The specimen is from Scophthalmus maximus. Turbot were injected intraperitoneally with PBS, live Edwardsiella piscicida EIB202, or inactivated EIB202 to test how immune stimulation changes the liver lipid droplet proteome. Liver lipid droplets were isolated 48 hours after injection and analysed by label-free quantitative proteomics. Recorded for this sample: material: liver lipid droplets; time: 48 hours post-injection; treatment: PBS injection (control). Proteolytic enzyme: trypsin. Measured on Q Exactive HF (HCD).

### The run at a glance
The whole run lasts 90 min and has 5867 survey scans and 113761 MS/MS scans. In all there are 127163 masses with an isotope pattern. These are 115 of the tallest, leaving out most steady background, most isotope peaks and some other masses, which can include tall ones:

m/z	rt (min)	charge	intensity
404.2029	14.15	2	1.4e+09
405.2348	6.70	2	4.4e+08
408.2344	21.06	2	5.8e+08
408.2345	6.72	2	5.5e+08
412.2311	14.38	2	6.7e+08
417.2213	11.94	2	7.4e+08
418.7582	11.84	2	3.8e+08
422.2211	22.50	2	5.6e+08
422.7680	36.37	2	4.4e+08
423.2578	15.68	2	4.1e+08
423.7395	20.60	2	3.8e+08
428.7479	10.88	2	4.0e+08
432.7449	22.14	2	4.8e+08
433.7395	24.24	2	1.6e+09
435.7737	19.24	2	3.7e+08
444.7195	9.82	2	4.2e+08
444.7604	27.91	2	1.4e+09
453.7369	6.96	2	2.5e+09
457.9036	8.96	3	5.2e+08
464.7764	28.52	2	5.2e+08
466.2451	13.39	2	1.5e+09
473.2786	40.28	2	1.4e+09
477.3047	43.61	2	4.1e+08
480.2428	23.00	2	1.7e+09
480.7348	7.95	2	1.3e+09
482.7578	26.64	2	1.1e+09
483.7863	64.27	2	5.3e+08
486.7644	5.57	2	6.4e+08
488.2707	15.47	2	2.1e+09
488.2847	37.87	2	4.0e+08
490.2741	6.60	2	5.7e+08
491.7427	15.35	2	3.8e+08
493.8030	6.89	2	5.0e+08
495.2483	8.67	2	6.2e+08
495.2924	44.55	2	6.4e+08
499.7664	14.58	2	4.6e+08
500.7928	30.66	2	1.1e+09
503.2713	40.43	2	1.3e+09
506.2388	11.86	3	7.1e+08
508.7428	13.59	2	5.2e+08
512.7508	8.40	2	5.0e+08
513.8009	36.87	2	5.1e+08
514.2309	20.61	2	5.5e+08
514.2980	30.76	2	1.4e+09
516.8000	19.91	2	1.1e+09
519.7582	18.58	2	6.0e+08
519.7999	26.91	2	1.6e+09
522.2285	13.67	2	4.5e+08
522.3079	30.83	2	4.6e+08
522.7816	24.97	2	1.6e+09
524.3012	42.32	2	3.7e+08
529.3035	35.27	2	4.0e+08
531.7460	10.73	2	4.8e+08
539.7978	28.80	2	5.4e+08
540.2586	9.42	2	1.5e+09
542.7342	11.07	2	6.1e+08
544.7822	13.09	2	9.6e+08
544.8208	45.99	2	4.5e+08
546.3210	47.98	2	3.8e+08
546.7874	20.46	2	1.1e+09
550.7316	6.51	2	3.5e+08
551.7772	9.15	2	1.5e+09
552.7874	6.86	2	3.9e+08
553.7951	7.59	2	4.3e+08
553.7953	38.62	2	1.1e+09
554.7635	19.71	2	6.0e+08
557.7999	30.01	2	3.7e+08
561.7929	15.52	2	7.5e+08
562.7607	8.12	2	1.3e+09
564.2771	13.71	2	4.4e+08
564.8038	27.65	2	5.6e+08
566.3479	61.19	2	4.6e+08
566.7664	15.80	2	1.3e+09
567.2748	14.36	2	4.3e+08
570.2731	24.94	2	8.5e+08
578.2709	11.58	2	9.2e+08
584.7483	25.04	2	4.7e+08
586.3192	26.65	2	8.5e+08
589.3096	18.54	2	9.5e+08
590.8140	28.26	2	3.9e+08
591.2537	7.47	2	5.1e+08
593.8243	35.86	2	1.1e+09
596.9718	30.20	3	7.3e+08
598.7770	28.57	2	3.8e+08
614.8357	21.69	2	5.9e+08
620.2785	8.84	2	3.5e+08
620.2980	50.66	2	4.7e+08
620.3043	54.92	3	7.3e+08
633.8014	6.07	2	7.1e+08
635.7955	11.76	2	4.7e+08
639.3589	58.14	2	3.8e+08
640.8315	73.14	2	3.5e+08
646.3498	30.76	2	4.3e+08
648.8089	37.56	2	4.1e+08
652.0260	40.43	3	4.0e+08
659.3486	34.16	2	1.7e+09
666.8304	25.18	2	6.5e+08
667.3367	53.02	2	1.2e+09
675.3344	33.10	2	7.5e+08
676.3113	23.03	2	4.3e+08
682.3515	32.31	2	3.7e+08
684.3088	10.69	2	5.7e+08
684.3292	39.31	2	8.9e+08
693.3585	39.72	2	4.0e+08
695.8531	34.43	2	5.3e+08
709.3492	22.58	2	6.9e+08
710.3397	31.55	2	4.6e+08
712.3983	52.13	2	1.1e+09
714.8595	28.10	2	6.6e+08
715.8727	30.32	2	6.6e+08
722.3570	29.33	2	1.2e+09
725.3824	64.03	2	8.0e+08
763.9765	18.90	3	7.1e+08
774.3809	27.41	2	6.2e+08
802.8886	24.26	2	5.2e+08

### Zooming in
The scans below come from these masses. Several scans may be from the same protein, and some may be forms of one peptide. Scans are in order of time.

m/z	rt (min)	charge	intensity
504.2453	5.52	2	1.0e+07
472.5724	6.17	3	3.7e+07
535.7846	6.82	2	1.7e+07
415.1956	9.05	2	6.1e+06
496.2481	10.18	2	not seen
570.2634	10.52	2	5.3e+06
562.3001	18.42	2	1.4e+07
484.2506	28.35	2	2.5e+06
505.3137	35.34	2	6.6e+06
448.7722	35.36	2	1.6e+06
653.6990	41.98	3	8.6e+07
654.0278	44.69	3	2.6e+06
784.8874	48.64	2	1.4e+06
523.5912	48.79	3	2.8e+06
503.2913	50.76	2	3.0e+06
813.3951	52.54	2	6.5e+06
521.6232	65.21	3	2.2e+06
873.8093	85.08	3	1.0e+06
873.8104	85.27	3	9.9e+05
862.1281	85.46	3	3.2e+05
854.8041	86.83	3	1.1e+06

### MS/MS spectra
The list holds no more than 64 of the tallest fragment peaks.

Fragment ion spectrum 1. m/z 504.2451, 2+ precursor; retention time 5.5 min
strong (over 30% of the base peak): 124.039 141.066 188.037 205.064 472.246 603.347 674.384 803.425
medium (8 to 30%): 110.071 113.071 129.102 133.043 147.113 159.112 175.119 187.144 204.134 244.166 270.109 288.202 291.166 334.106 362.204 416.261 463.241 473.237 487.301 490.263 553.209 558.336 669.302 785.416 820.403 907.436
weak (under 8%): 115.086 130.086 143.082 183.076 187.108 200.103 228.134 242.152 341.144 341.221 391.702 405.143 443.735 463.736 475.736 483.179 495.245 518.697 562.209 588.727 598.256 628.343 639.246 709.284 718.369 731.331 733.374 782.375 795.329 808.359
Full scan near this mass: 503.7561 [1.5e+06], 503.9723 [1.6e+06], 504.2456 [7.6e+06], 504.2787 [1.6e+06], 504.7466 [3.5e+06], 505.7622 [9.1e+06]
Sequence: GM(+15.99)EALQASGK (99%)
Source protein: alcohol dehydrogenase (NADP(+)) (tat, A0A8D3E3R1)
Annotated peaks: 129.102 y1-H2O+, 130.086 y1-NH3+, 141.066 b2-CH4SO+, 147.113 y1+, 187.108 y2-NH3+, 200.103 internal QA, 204.134 y2+, 205.064 b2+, 242.152 internal LQ, 270.109 b3-CH4SO+, 291.166 y3+, 334.106 b3+, 341.144 b4-CH4SO+, 362.204 y4+, 405.143 b4+, 443.735 y9-CH4SO++, 472.246 y5-H2O+, 473.237 y5-NH3+, 475.736 y9++, 490.263 y5+, 603.347 y6+, 674.384 y7+, 785.416 y8-H2O+, 803.425 y8+
Probably mixed in: AATC(+57.02)GHDHDASATC(+57.02)AAQLR, charge 4, m/z 503.97; its peaks: 143.082 b2+, 175.119 y1+, 288.202 y2+, 416.261 y3+, 487.301 y4+, 558.336 y5+, 718.369 y6+

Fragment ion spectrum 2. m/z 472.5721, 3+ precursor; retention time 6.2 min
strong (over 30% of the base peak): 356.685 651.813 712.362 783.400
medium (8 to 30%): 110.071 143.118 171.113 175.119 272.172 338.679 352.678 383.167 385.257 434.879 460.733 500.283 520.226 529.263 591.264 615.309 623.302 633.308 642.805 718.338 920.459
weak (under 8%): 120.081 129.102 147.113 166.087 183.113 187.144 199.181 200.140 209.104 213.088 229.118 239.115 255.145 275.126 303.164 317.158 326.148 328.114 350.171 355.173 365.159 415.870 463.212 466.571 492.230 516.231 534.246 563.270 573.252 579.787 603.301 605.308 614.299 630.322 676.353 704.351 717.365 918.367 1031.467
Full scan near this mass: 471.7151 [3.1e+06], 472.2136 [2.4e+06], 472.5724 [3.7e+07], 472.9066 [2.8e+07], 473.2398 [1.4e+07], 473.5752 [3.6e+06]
Sequence: LGSTHHAPDDIPR (99%)
Source protein: alcohol dehydrogenase (NADP(+)) (tat, A0A8D3E3R1)
Annotated peaks: 110.071 imm. H, 143.118 a2+, 171.113 b2+, 175.119 y1+, 209.104 internal HA, 213.088 internal PD, 229.118 internal DI, 239.115 internal TH, 255.145 y2-NH3+, 272.172 y2+, 275.126 internal HH, 317.158 b6++, 326.148 internal STH, 328.114 internal PDD, 352.678 b7++, 356.685 y6++, 383.167 internal GSTH, 385.257 y3+, 415.870 y11+++, 434.879 y12+++, 460.733 y8++, 466.571 p-H2O+++, 500.283 y4+, 516.231 b10++, 529.263 y9++, 579.787 y10++, 614.299 y11-H2O++, 615.309 y5+, 623.302 y11++, 633.308 b6+, 642.805 y12-H2O++, 651.813 y12++, 676.353 a7+, 704.351 b7+, 712.362 y6+, 783.400 y7+, 920.459 y8+

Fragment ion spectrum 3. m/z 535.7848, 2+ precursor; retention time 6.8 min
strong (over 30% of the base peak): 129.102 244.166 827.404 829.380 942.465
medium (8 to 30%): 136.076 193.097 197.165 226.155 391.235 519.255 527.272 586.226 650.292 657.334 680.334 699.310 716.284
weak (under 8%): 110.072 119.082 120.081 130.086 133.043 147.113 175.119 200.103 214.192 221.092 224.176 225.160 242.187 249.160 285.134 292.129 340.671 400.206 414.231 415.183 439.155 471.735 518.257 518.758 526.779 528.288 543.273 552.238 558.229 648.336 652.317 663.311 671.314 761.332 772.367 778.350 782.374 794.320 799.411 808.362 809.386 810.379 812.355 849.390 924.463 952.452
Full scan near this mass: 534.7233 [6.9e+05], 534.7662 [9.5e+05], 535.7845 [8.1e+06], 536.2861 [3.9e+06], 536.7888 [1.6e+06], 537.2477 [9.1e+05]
Sequence: KIGDEHFPK (99%)
Source protein: alcohol dehydrogenase (NADP(+)) (tat, A0A8D3E3R1)
Annotated peaks: 110.072 imm. H, 120.081 imm. F, 129.102 y1-H2O+, 130.086 y1-NH3+, 147.113 y1+, 214.192 a2+, 224.176 b2-H2O+, 225.160 b2-NH3+, 226.155 y2-H2O+, 242.187 b2+, 244.166 y2+, 285.134 internal HF, 340.671 b6++, 391.235 y3+, 414.231 b4+, 415.183 internal IGDE, 439.155 internal GDEH, 471.735 y8++, 526.779 p-H2O++, 527.272 p-NH3++, 528.288 y4+, 543.273 b5+, 657.334 y5+, 663.311 b6-NH3+, 680.334 b6+, 772.367 y6+, 799.411 a7+, 809.386 b7-H2O+, 810.379 b7-NH3+, 812.355 y7-NH3+, 827.404 b7+, 829.380 y7+, 924.463 b8+, 942.465 y8+

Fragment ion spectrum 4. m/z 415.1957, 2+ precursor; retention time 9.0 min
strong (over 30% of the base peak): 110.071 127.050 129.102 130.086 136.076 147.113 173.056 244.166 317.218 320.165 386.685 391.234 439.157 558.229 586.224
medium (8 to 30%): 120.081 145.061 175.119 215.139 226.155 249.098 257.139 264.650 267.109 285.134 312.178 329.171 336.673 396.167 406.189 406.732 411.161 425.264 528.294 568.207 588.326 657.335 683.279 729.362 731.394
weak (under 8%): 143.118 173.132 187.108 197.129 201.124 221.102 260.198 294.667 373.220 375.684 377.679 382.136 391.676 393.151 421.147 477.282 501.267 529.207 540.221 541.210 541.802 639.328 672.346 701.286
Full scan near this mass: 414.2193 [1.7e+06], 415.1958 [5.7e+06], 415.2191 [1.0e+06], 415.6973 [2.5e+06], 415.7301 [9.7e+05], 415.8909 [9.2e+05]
Compared with scan 3, the neutral mass is about 241.18 Da lighter. Shared peaks include scan 3's y1+, y2+, y3+, y4+ and y5+. Moved by the same mass: that scan's b4+ to 173.056 (b2+ here), b6+ to 439.157 (b4+ here), b7+ to 586.224 (b5+ here), b8+ to 683.279 (b6+ here).
Sequence: GDEHFPK (99%)
Source protein: alcohol dehydrogenase (NADP(+)) (tat, A0A8D3E3R1)
Annotated peaks: 110.071 imm. H, 120.081 imm. F, 129.102 y1-H2O+, 130.086 y1-NH3+, 145.061 a2+, 147.113 y1+, 173.056 b2+, 226.155 y2-H2O+, 244.166 y2+, 249.098 internal EH-H2O, 257.139 internal HF-CO, 264.650 y4++, 267.109 internal EH, 285.134 internal HF, 320.165 y5-H2O++, 329.171 y5++, 373.220 y3-H2O+, 377.679 y6-H2O++, 382.136 internal DEH, 386.685 y6++, 391.234 y3+, 406.189 p-H2O++, 411.161 a4+, 421.147 b4-H2O+, 439.157 b4+, 528.294 y4+, 529.207 internal DEHF, 558.229 a5+, 586.224 b5+, 639.328 y5-H2O+, 657.335 y5+, 683.279 b6+

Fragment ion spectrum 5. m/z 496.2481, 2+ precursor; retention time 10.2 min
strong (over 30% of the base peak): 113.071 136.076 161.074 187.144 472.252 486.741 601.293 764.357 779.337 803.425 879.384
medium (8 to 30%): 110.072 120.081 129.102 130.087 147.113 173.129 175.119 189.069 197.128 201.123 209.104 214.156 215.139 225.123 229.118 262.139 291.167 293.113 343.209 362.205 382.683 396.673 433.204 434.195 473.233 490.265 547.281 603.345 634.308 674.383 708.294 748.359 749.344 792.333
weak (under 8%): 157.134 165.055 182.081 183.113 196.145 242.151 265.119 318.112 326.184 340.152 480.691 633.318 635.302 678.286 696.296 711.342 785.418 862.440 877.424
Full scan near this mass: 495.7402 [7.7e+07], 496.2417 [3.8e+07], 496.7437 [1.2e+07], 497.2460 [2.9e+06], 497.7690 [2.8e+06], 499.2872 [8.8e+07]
Against scan 1, this peptide measures about 15.99 Da lighter. The peaks in common include scan 1's y1+, y3+, y4+, y5+, y6+, y7+ and y8+. Moved by the same mass: scan 1's b2+ to 189.069, b3+ to 318.112.
Sequence: GMEALQASGK (99%)
Source protein: alcohol dehydrogenase (NADP(+)) (tat, A0A8D3E3R1)
Annotated peaks: 129.102 y1-H2O+, 130.087 y1-NH3+, 147.113 y1+, 161.074 a2+, 189.069 b2+, 291.167 y3+, 318.112 b3+, 362.205 y4+, 472.252 y5-H2O+, 473.233 y5-NH3+, 490.265 y5+, 603.345 y6+, 674.383 y7+, 785.418 y8-H2O+, 803.425 y8+

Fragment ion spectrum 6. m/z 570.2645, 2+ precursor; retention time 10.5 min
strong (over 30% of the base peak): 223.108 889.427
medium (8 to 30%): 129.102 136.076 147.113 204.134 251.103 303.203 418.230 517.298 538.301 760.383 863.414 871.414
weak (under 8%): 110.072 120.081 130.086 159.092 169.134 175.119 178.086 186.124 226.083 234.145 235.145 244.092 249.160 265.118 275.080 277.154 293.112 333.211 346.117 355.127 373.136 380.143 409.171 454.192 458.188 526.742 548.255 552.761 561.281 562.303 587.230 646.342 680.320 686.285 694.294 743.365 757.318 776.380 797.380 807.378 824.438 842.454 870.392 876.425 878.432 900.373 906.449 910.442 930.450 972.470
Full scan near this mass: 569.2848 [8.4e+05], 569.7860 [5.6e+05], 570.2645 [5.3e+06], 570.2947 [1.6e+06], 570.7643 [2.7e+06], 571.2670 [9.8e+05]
Sequence: SYENEVDVGK (99%)
Source protein: alcohol dehydrogenase (NADP(+)) (tat, A0A8D3E3R1)
Annotated peaks: 129.102 y1-H2O+, 130.086 y1-NH3+, 136.076 imm. Y, 147.113 y1+, 186.124 y2-H2O+, 204.134 y2+, 223.108 a2+, 226.083 internal EN-H2O, 244.092 internal EN, 251.103 b2+, 265.118 internal YE-CO, 293.112 internal YE, 303.203 y3+, 355.127 internal ENE-H2O, 373.136 internal ENE, 380.143 b3+, 418.230 y4+, 458.188 internal NEVD, 517.298 y5+, 646.342 y6+, 760.383 y7+, 871.414 y8-H2O+, 889.427 y8+

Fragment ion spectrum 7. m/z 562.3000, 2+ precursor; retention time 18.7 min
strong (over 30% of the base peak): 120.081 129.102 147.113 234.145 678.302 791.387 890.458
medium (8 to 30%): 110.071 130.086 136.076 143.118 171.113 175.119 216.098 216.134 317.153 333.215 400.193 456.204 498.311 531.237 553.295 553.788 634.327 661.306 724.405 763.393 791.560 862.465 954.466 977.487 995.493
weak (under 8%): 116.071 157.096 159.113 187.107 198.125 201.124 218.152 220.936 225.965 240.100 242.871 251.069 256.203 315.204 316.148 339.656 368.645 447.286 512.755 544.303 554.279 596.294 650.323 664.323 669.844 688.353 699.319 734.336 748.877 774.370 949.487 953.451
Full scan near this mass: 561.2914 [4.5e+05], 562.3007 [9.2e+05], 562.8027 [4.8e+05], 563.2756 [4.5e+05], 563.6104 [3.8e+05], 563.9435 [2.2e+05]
Sequence: RQDMFIVSK (99%)
Source protein: alcohol dehydrogenase (NADP(+)) (tat, A0A8D3E3R1)
Annotated peaks: 120.081 imm. F, 129.102 y1-H2O+, 130.086 y1-NH3+, 147.113 y1+, 159.113 internal VS-CO, 187.107 internal VS, 216.134 y2-H2O+, 234.145 y2+, 315.204 y3-H2O+, 333.215 y3+, 339.656 b5++, 400.193 b3+, 531.237 b4+, 553.295 p-H2O++, 553.788 p-NH3++, 678.302 b5+, 724.405 y6+, 763.393 a6+, 791.387 b6+, 862.465 a7+, 890.458 b7+, 949.487 y8-H2O+, 977.487 b8+

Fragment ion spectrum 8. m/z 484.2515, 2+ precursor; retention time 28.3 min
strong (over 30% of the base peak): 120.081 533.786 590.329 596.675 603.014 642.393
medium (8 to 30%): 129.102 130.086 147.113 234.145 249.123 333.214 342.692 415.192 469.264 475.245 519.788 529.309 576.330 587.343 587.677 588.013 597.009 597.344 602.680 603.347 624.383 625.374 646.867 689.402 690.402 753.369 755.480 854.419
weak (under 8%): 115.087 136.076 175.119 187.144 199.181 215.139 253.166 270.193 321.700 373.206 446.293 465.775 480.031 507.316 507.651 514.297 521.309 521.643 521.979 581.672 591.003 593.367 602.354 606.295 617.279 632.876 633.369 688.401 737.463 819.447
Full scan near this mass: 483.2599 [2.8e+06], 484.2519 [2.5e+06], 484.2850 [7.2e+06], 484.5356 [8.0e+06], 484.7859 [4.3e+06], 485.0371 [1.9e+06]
Relative to scan 7, this peptide measures about 156.10 Da lighter. The peaks in common include scan 7's y1+, y2+ and y3+.
Sequence: QDMFIVSK (99%)
Source protein: alcohol dehydrogenase (NADP(+)) (tat, A0A8D3E3R1)
Annotated peaks: 120.081 imm. F, 129.102 y1-H2O+, 130.086 y1-NH3+, 147.113 y1+, 215.139 y4-NH3++, 234.145 y2+, 333.214 y3+, 446.293 y4+, 475.245 p-H2O++, 593.367 y5+, 617.279 b5-H2O+
Probably mixed in: REELRPVGELILRPEK, charge 4, m/z 484.28; its peaks: 373.206 y3+, 415.192 b3+, 529.309 y4+, 642.393 y5+, 755.480 y6+

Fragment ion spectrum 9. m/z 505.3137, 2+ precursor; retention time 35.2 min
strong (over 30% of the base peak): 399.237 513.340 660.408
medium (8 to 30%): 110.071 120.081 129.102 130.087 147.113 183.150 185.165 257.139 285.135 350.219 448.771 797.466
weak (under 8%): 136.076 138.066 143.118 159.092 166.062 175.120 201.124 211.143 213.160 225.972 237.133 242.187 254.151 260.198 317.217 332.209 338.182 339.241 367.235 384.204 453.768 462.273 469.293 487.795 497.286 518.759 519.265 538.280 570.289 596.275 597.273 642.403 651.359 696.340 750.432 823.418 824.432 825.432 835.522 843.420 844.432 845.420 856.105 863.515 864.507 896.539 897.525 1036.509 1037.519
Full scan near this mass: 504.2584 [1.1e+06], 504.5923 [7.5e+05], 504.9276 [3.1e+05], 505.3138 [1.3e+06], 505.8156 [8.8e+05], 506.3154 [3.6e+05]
Sequence: LVHFPVGLK (99%)
Source protein: alcohol dehydrogenase (NADP(+)) (tat, A0A8D3E3R1)
Annotated peaks: 110.071 imm. H, 120.081 imm. F, 129.102 y1-H2O+, 130.087 y1-NH3+, 147.113 y1+, 185.165 a2+, 213.160 b2+, 237.133 internal VH, 242.187 y2-H2O+, 254.151 internal PVG, 257.139 internal HF-CO, 260.198 y2+, 285.135 internal HF, 317.217 y3+, 332.209 b3-H2O+, 350.219 b3+, 367.235 internal PVGL, 384.204 internal VHF, 399.237 y7++, 448.771 y8++, 469.293 a4+, 497.286 b4+, 513.340 y5+, 660.408 y6+, 750.432 b7+, 797.466 y7+, 835.522 a8+, 863.515 b8+, 896.539 y8+

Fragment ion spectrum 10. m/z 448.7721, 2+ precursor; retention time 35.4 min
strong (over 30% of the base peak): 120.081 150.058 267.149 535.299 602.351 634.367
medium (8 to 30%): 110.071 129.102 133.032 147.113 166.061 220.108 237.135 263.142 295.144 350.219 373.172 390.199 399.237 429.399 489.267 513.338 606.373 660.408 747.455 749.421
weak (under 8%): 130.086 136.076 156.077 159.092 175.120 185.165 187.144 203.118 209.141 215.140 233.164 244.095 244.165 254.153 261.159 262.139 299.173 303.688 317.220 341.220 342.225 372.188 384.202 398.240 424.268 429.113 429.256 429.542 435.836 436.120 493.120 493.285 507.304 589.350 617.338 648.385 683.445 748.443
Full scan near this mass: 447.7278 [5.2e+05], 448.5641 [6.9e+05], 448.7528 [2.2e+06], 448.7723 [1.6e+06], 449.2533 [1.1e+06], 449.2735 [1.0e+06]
Compared with scan 9, this peptide measures about 113.08 Da lighter. The two peak together, so the shorter may have broken off the longer in the ion source. Shared peaks include scan 9's y1+, y3+, y5+, y6+ and y7++. Shifted by that mass: that scan's b3+ to 237.135 (b2+ here), b4+ to 384.202 (b3+ here).
Sequence: VHFPVGLK (95%)
Source protein: alcohol dehydrogenase (NADP(+)) (tat, A0A8D3E3R1)
Annotated peaks: 110.071 imm. H, 120.081 imm. F, 129.102 y1-H2O+, 130.086 y1-NH3+, 147.113 y1+, 209.141 a2+, 237.135 b2+, 317.220 y3+, 384.202 b3+, 399.237 y7++, 513.338 y5+, 660.408 y6+

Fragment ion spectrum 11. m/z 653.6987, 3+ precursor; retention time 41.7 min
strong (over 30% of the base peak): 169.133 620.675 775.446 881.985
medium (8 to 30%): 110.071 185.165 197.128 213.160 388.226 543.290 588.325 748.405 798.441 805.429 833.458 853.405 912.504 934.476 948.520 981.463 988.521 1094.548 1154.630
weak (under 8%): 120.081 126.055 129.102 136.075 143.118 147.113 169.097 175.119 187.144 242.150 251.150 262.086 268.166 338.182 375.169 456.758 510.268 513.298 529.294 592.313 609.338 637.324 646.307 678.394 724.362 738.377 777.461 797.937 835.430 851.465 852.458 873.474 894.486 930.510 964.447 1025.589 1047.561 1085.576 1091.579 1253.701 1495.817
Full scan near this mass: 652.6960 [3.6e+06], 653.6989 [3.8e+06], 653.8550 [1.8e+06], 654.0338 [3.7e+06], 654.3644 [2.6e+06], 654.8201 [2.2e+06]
Sequence: VPPAVNQVELHPYLVQR (99%)
Source protein: alcohol dehydrogenase (NADP(+)) (tat, A0A8D3E3R1)
Annotated peaks: 110.071 imm. H, 136.075 imm. Y, 169.097 internal PA, 169.133 a2+, 175.119 y1+, 197.128 b2+, 251.150 internal LH, 268.166 internal PAV, 388.226 y6++, 456.758 y7++, 510.268 internal PAVNQ, 513.298 y8++, 588.325 y15+++, 609.338 internal PAVNQV, 620.675 y16+++, 678.394 y5+, 748.405 y12++, 775.446 y6+, 797.937 y13++, 798.441 y13++ 13C, 833.458 y14++, 873.474 y15-NH3++, 881.985 y15++, 912.504 y7+, 930.510 y16++, 1025.589 y8+, 1154.630 y9+, 1253.701 y10+
Probably mixed in: VILQESALDYR, charge 2, m/z 653.85; its peaks: 213.160 b2+, 338.182 y2+, 724.362 y6+, 853.405 y7+, 981.463 y8+, 1094.548 y9+

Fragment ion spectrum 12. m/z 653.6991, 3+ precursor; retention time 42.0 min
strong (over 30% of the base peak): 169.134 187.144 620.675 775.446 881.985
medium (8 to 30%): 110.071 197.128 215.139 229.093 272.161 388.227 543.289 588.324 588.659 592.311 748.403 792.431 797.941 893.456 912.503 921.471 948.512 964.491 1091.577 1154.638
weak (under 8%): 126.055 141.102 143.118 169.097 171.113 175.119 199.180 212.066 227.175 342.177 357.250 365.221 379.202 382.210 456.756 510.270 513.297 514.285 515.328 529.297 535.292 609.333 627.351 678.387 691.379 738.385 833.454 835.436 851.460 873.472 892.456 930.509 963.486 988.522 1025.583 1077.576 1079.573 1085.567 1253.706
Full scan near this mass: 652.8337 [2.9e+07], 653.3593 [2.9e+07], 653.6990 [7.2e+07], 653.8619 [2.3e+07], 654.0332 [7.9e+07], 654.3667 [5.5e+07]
The same precursor as scan 11 and at about the same time. Shared peaks include scan 11's y10+, y12++, y13++, y14++, y15++, y15+++, y16++ and y16+++.
Sequence: VPPAVNQVELHPYLVQR (99%)
Source protein: alcohol dehydrogenase (NADP(+)) (tat, A0A8D3E3R1)
Annotated peaks: 110.071 imm. H, 141.102 internal PA-CO, 143.118 internal AV-CO, 169.097 internal PA, 169.134 a2+, 171.113 internal AV, 175.119 y1+, 197.128 b2+, 365.221 b4+, 382.210 internal PAVN, 388.227 y6++, 456.756 y7++, 510.270 internal PAVNQ, 513.297 y8++, 515.328 y4+, 588.324 y15+++, 588.659 y15+++ 13C, 609.333 internal PAVNQV, 620.675 y16+++, 627.351 y10++, 678.387 y5+, 691.379 y11++, 748.403 y12++, 775.446 y6+, 797.941 y13++, 833.454 y14++, 873.472 y15-NH3++, 881.985 y15++, 912.503 y7+, 930.509 y16++, 1025.583 y8+, 1154.638 y9+, 1253.706 y10+
Probably mixed in: NNLAGAEELFAR, charge 2, m/z 652.83; its peaks: 229.093 b2+, 342.177 b3+, 835.436 y7+, 892.456 y8+, 963.486 y9+

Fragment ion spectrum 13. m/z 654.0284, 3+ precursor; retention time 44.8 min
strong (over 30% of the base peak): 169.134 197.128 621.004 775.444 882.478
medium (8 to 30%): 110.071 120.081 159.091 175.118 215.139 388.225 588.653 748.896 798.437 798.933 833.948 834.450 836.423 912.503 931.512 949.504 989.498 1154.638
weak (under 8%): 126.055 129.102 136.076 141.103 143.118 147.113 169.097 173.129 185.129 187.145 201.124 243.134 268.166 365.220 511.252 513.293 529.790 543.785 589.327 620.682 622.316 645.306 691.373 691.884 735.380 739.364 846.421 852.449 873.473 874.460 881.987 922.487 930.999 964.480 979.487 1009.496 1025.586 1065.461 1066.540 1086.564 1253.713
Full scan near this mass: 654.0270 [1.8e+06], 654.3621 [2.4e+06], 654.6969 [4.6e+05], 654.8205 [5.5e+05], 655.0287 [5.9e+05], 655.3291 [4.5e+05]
Compared with scan 12, the neutral mass is about 0.99 Da heavier. Shared peaks include that scan's y6+, y6++, y7+, y8+, y8++, y9+, y10+ and y11++. Moved by the same mass, divided by the ion's charge: scan 12's y12++ to 748.896, y13++ to 798.437, y14++ to 833.948, y15++ to 882.478, y15+++ to 588.653.
Sequence: VPPAVN(+0.98)QVELHPYLVQR (90%) / VPPAVNQ(+0.98)VELHPYLVQR (5%)
The doubt is over which residue is modified.
Source protein: alcohol dehydrogenase (NADP(+)) (tat, A0A8D3E3R1)
Annotated peaks under the best match: 110.071 imm. H, 136.076 imm. Y, 141.103 internal PA-CO, 169.097 internal PA, 169.134 a2+, 175.118 y1+, 197.128 b2+, 215.139 internal EL-CO, 243.134 internal EL, 268.166 internal PAV, 365.220 b4+, 388.225 y6++, 511.252 internal PAVN(+0.98)Q, 513.293 y8++, 588.653 y15+++, 621.004 y16+++, 691.373 y11++, 748.896 y12++, 775.444 y6+, 798.437 y13++, 798.933 y13++ 13C, 833.948 y14++, 834.450 y14++ 13C, 873.473 y15-H2O++, 882.478 y15++, 912.503 y7+, 922.487 y16-NH3++, 930.999 y16++, 1025.586 y8+, 1154.638 y9+, 1253.713 y10+

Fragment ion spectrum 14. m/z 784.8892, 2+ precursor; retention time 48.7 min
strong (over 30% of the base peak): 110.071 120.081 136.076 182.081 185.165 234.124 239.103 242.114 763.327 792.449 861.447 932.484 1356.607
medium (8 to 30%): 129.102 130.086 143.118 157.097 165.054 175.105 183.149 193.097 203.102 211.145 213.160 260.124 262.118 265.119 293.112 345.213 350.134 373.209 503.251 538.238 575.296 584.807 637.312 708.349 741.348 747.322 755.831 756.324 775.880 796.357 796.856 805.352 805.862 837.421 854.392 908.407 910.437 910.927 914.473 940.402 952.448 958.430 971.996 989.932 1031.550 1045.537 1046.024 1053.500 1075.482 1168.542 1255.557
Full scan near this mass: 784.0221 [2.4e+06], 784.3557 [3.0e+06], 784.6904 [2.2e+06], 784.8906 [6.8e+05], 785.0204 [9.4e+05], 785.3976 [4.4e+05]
Sequence: VLTSDTDYVDVWR (90%)
Source protein: alcohol dehydrogenase (NADP(+)) (tat, A0A8D3E3R1)
Annotated peaks: 136.076 imm. Y, 185.165 a2+, 213.160 b2+, 575.296 y4+, 775.880 p-H2O++, 837.421 y6+, 952.448 y7+, 1053.500 y8+, 1168.542 y9+, 1255.557 y10+, 1356.607 y11+

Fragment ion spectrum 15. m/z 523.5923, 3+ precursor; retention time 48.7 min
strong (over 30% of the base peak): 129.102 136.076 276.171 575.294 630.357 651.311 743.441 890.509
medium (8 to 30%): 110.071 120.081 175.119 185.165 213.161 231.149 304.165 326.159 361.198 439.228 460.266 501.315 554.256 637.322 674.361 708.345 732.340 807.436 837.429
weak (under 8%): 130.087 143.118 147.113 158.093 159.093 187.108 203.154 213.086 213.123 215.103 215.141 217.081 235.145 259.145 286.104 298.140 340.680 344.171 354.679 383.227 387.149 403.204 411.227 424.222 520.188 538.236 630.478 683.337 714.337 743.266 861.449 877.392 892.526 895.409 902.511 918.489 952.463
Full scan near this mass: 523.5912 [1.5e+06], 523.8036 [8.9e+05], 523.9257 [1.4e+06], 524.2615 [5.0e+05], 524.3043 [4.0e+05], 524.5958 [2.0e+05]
The same neutral mass as scan 14, in a different charge state and at about the same time. The peaks in common include that scan's b2+, y4+, y6+ and y7+.
Sequence: VLTSDTDYVDVWR (99%)
Source protein: alcohol dehydrogenase (NADP(+)) (tat, A0A8D3E3R1)
Annotated peaks: 136.076 imm. Y, 158.093 y1-NH3+, 159.093 imm. W, 175.119 y1+, 185.165 a2+, 213.161 b2+, 344.171 y2-NH3+, 361.198 y2+, 383.227 b4-H2O+, 460.266 y3+, 575.294 y4+, 674.361 y5+, 714.337 b7-H2O+, 732.340 b7+, 837.429 y6+, 877.392 b8-H2O+, 895.409 b8+, 952.463 y7+
Probably mixed in: DWVHVAPLPDTYR, charge 3, m/z 523.60; its peaks: 439.228 y3+, 554.256 y4+, 651.311 y5+, 708.345 b6+, 861.449 y7+, 918.489 b8+

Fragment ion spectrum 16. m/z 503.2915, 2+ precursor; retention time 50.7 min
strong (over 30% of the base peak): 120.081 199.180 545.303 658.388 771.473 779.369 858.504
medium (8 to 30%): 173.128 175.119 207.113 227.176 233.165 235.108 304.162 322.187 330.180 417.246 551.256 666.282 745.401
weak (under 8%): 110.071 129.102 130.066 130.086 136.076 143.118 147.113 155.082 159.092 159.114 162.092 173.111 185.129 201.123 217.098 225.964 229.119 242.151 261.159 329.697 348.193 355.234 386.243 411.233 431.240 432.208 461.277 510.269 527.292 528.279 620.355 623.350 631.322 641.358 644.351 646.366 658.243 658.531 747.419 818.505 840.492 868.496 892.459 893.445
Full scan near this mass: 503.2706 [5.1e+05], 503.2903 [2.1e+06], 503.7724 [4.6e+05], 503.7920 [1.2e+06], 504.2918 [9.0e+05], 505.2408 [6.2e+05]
Sequence: FSILQLER (99%)
Source protein: alcohol dehydrogenase (NADP(+)) (tat, A0A8D3E3R1)
Annotated peaks: 120.081 imm. F, 173.128 internal SI-CO, 175.119 y1+, 199.180 internal IL-CO, 201.123 internal SI, 207.113 a2+, 217.098 b2-H2O+, 227.176 internal IL, 235.108 b2+, 242.151 internal LQ, 304.162 y2+, 329.697 y5++, 330.180 b3-H2O+, 348.193 b3+, 355.234 internal ILQ, 386.243 y6++, 417.246 y3+, 461.277 b4+, 527.292 y4-H2O+, 528.279 y4-NH3+, 545.303 y4+, 641.358 y5-NH3+, 658.388 y5+, 771.473 y6+, 840.492 y7-H2O+, 858.504 y7+

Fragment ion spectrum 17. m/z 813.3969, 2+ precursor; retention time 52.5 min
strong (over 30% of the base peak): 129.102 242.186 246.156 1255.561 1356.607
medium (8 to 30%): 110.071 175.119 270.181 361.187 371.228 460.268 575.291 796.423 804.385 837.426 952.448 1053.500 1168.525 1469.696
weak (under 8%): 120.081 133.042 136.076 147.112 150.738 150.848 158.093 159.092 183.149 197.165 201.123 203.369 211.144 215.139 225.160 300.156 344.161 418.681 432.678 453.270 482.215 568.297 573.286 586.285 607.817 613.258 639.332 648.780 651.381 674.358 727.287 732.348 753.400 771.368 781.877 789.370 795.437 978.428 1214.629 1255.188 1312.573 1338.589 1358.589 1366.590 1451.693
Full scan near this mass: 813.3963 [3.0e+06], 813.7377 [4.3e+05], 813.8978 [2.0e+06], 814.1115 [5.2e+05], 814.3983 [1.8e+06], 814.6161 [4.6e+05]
Relative to scan 14, this peptide measures about 57.02 Da heavier. Recurring here: scan 14's y4+, y6+, y7+, y8+, y9+, y10+ and y11+. Moved by the same mass: that scan's b2+ to 270.181.
Sequence: (+57.02)-VLTSDTDYVDVWR (80%) / anything else (20%)
Source protein: alcohol dehydrogenase (NADP(+)) (tat, A0A8D3E3R1), if the peptide is right
Annotated peaks: 129.102 a1+, 136.076 imm. Y, 158.093 y1-NH3+, 159.092 imm. W, 175.119 y1+, 215.139 internal LT, 242.186 a2+, 270.181 b2+, 371.228 b3+, 460.268 y3+, 573.286 b5+, 575.291 y4+, 674.358 y5+, 789.370 b7+, 804.385 p-H2O++, 837.426 y6+, 952.448 y7+, 1053.500 y8+, 1168.525 y9+, 1255.561 y10+, 1338.589 y11-H2O+, 1356.607 y11+, 1469.696 y12+

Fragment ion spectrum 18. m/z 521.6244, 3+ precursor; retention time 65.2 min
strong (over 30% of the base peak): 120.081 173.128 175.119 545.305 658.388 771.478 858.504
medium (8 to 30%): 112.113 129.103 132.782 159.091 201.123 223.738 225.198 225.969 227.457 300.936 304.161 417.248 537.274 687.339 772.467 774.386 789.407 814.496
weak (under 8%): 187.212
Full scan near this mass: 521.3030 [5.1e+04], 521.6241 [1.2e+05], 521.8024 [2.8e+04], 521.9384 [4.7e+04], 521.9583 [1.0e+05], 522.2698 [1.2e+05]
Compared with scan 16, the neutral mass is about 557.28 Da heavier. Recurring here: scan 16's y1+, y2+, y3+, y4+, y5+, y6+ and y7+.
Sequence: SIGVSNFSILQLER (99%)
Source protein: alcohol dehydrogenase (NADP(+)) (tat, A0A8D3E3R1)
Annotated peaks: 120.081 imm. F, 173.128 a2+, 175.119 y1+, 201.123 b2+, 304.161 y2+, 417.248 y3+, 545.305 y4+, 658.388 y5+, 771.478 y6+, 774.386 b8-H2O+, 858.504 y7+

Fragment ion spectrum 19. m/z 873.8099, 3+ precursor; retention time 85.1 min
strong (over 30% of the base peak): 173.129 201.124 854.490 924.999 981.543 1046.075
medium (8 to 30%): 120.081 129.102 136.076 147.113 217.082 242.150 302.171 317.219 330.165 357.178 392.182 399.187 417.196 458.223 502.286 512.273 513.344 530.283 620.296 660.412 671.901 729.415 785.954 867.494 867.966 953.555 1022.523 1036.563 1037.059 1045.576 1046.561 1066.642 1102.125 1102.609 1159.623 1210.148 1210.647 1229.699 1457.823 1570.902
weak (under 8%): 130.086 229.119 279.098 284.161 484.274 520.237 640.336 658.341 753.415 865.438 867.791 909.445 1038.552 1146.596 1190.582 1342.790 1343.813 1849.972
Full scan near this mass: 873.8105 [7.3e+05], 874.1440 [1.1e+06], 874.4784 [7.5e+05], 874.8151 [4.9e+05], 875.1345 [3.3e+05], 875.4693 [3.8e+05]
Relative to scan 9, the neutral mass is about 1609.80 Da heavier. Shared peaks include scan 9's y1+, y3+, y5+ and y6+.
Sequence: SLTDLQLDYIDLYLVH(+57.02)FPVGLK (90%)
Source protein: alcohol dehydrogenase (NADP(+)) (tat, A0A8D3E3R1)
Annotated peaks: 120.081 imm. F, 129.102 y1-H2O+, 130.086 y1-NH3+, 136.076 imm. Y, 147.113 y1+, 173.129 a2+, 201.124 b2+, 217.082 internal TD, 229.119 internal DL, 242.150 internal LQ, 279.098 internal DY, 284.161 b3-H2O+, 302.171 b3+, 317.219 y3+, 330.165 internal LTD, 357.178 internal DLQ, 392.182 internal LDY, 399.187 b4-H2O+, 417.196 b4+, 458.223 internal TDLQ, 502.286 a5+, 512.273 b5-H2O+, 513.344 y5+, 530.283 b5+, 640.336 b6-H2O+, 658.341 b6+, 660.412 y6+, 671.901 y11++, 729.415 y12++, 753.415 b7-H2O+, 785.954 y13++, 854.490 y7+, 867.494 y14++, 924.999 y15++, 953.555 y8+, 981.543 y16++, 1036.563 y17-H2O++, 1037.059 y17-NH3++, 1045.576 y17++, 1046.075 y17++ 13C, 1066.642 y9+, 1102.125 y18++, 1159.623 y19++, 1210.148 y20++, 1210.647 y20++ 13C, 1229.699 y10+, 1342.790 y11+, 1457.823 y12+, 1570.902 y13+

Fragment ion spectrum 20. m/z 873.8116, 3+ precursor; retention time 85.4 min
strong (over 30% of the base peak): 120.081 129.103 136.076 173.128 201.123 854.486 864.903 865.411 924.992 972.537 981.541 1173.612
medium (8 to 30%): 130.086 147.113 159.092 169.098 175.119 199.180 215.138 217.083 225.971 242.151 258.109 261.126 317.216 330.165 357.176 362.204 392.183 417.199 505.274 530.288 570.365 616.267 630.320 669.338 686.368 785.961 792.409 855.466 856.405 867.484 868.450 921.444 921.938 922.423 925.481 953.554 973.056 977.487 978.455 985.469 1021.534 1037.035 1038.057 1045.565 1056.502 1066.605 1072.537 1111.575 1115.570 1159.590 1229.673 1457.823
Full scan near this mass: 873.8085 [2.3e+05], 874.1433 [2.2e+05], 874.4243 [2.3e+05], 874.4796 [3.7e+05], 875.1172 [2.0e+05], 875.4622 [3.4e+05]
Sequence: SLTDLQLDYIDLYLVH(+57.02)FPVGLK (35%) / anything else (65%)
Source protein: alcohol dehydrogenase (NADP(+)) (tat, A0A8D3E3R1), if the peptide is right
Annotated peaks: 120.081 imm. F, 129.103 y1-H2O+, 130.086 y1-NH3+, 136.076 imm. Y, 147.113 y1+, 173.128 a2+, 201.123 b2+, 215.138 internal LT, 217.083 internal TD, 242.151 internal LQ, 317.216 y3+, 330.165 internal LTD, 357.176 internal DLQ, 392.183 internal LDY, 417.199 b4+, 530.288 b5+, 785.961 y13++, 854.486 y7+, 867.484 y14++, 868.450 b8-H2O+, 924.992 y15++, 953.554 y8+, 972.537 y16-H2O++, 981.541 y16++, 1045.565 y17++, 1457.823 y12+

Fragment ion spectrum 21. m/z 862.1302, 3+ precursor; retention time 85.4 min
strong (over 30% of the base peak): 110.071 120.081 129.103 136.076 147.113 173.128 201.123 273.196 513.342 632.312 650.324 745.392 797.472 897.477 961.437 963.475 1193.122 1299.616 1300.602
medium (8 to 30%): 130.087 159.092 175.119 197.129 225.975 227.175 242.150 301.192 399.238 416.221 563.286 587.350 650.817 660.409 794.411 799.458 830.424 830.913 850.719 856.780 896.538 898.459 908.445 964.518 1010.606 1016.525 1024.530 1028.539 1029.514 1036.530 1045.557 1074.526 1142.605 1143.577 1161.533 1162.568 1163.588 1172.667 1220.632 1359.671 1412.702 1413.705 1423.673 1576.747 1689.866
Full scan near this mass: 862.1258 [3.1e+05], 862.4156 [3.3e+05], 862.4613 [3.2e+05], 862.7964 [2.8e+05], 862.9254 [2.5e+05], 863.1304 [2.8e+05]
Sequence: SLTDLQLDYIDLYLVHFPVGLK with a sodium ion in place of a proton (+21.982 Da) (unlocalised) (40%) / anything else (60%)
Source protein: alcohol dehydrogenase (NADP(+)) (tat, A0A8D3E3R1), if the peptide is right
Annotated peaks: 110.071 imm. H, 120.081 imm. F, 129.103 y1-H2O+, 130.087 y1-NH3+, 136.076 imm. Y, 147.113 y1+, 173.128 a2+, 201.123 b2+, 399.238 y7++, 513.342 y5+, 660.409 y6+, 797.472 y7+, 896.538 y8+, 908.445 b8+, 1036.530 b17++, 1172.667 y10+, 1299.616 b11+, 1412.702 b12+, 1413.705 b12+ 13C

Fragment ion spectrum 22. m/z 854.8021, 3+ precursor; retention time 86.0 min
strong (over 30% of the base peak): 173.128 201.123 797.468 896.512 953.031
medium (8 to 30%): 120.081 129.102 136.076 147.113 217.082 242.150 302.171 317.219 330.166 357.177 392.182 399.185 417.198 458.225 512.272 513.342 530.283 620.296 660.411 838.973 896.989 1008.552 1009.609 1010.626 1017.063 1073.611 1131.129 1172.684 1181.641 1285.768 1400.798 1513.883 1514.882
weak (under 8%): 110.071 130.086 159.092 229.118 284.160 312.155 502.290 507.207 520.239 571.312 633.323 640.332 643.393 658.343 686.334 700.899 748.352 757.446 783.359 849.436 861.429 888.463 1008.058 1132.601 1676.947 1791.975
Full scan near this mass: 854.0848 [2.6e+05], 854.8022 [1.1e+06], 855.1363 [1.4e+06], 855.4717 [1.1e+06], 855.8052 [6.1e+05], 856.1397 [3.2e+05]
Compared with scan 19, this peptide measures about 57.02 Da lighter. Recurring here: that scan's b3+, b4+, b5+, b6+, y1+, y3+, y5+ and y6+. Shifted by that mass, divided by the ion's charge: that scan's y7+ to 797.468, y10+ to 1172.684, y11+ to 1285.768, y11++ to 643.393, y12+ to 1400.798.
Sequence: SLTDLQLDYIDLYLVHFPVGLK (99%)
Source protein: alcohol dehydrogenase (NADP(+)) (tat, A0A8D3E3R1)
Annotated peaks: 110.071 imm. H, 120.081 imm. F, 129.102 y1-H2O+, 130.086 y1-NH3+, 136.076 imm. Y, 147.113 y1+, 173.128 a2+, 201.123 b2+, 217.082 internal TD, 229.118 internal DL, 242.150 internal LQ, 284.160 b3-H2O+, 302.171 b3+, 312.155 internal LTD-H2O, 317.219 y3+, 330.166 internal LTD, 357.177 internal DLQ, 392.182 internal LDY, 399.185 b4-H2O+, 417.198 b4+, 458.225 internal TDLQ, 502.290 a5+, 507.207 internal DYID, 512.272 b5-H2O+, 513.342 y5+, 520.239 internal QLDY, 530.283 b5+, 640.332 b6-H2O+, 643.393 y11++, 658.343 b6+, 660.411 y6+, 700.899 y12++, 757.446 y13++, 797.468 y7+, 838.973 y14++, 953.031 y16++, 1008.058 y17-H2O++, 1008.552 y17-NH3++, 1017.063 y17++, 1073.611 y18++, 1131.129 y19++, 1172.684 y10+, 1181.641 y20++, 1285.768 y11+, 1400.798 y12+, 1513.883 y13+, 1514.882 y13+ 13C, 1676.947 y14+, 1791.975 y15+

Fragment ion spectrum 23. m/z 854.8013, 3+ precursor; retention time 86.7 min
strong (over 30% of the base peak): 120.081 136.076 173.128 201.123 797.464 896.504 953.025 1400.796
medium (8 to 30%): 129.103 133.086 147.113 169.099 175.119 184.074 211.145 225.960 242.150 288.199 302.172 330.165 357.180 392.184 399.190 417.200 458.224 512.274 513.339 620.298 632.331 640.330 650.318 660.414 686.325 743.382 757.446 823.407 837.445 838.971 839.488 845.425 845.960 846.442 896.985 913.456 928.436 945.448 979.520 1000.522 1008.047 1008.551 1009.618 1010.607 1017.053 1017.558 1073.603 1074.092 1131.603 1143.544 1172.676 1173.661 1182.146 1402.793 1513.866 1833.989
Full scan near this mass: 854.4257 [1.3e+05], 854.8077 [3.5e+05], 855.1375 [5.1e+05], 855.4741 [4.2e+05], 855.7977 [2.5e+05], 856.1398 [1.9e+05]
Same precursor as scan 22. Recurring here: that scan's y10+, y12+, y13+, y13++, y14++, y16++, y17++ and y18++.
Sequence: SLTDLQLDYIDLYLVHFPVGLK (99%)
Source protein: alcohol dehydrogenase (NADP(+)) (tat, A0A8D3E3R1)
Annotated peaks: 120.081 imm. F, 129.103 y1-H2O+, 136.076 imm. Y, 147.113 y1+, 173.128 a2+, 201.123 b2+, 242.150 internal LQ, 302.172 b3+, 330.165 internal LTD, 392.184 internal LDY, 399.190 b4-H2O+, 417.200 b4+, 458.224 internal TDLQ, 512.274 b5-H2O+, 513.339 y5+, 640.330 b6-H2O+, 660.414 y6+, 757.446 y13++, 797.464 y7+, 838.971 y14++, 896.504 y15++, 953.025 y16++, 1008.047 y17-H2O++, 1008.551 y17-NH3++, 1009.618 y9+, 1017.053 y17++, 1017.558 y17++ 13C, 1073.603 y18++, 1172.676 y10+, 1400.796 y12+, 1513.866 y13+

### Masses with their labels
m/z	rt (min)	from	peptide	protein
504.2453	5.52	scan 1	GM(+15.99)EALQASGK	tat
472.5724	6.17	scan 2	LGSTHHAPDDIPR	tat
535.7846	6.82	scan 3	KIGDEHFPK	tat
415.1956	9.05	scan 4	GDEHFPK	tat
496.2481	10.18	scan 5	GMEALQASGK	tat
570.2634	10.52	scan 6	SYENEVDVGK	tat
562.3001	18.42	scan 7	RQDMFIVSK	tat
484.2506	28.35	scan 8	QDMFIVSK	tat
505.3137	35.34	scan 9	LVHFPVGLK	tat
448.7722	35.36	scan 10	VHFPVGLK	tat
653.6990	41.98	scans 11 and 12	VPPAVNQVELHPYLVQR	tat
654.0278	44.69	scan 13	VPPAVN(+0.98)QVELHPYLVQR (site uncertain)	tat
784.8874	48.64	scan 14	VLTSDTDYVDVWR	tat
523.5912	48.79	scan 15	VLTSDTDYVDVWR	tat
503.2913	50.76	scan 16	FSILQLER	tat
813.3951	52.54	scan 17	(+57.02)-VLTSDTDYVDVWR (uncertain)	tat, if the peptide is right
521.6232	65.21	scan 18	SIGVSNFSILQLER	tat
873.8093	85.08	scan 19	SLTDLQLDYIDLYLVH(+57.02)FPVGLK	tat
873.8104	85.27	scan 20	SLTDLQLDYIDLYLVH(+57.02)FPVGLK (only a guess)	tat, if the peptide is right
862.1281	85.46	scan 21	SLTDLQLDYIDLYLVHFPVGLK plus a sodium ion in place of a proton (+21.982 Da), site not determined (only a guess)	tat, if the peptide is right
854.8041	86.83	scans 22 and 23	SLTDLQLDYIDLYLVHFPVGLK	tat

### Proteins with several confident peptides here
- Scans 1, 2, 3, 4, 5, 6, 7, 8, 9, 10, 11, 12, 13, 14, 15, 16, 18, 19, 22 and 23: 14 peptides of alcohol dehydrogenase (NADP(+)) (tat, A0A8D3E3R1). These scans cover residues 254-263, 276-297, 302-332, 337-359, 362-375 and 382-398 of its 521 residues. Scans 17, 20 and 21 may belong here too.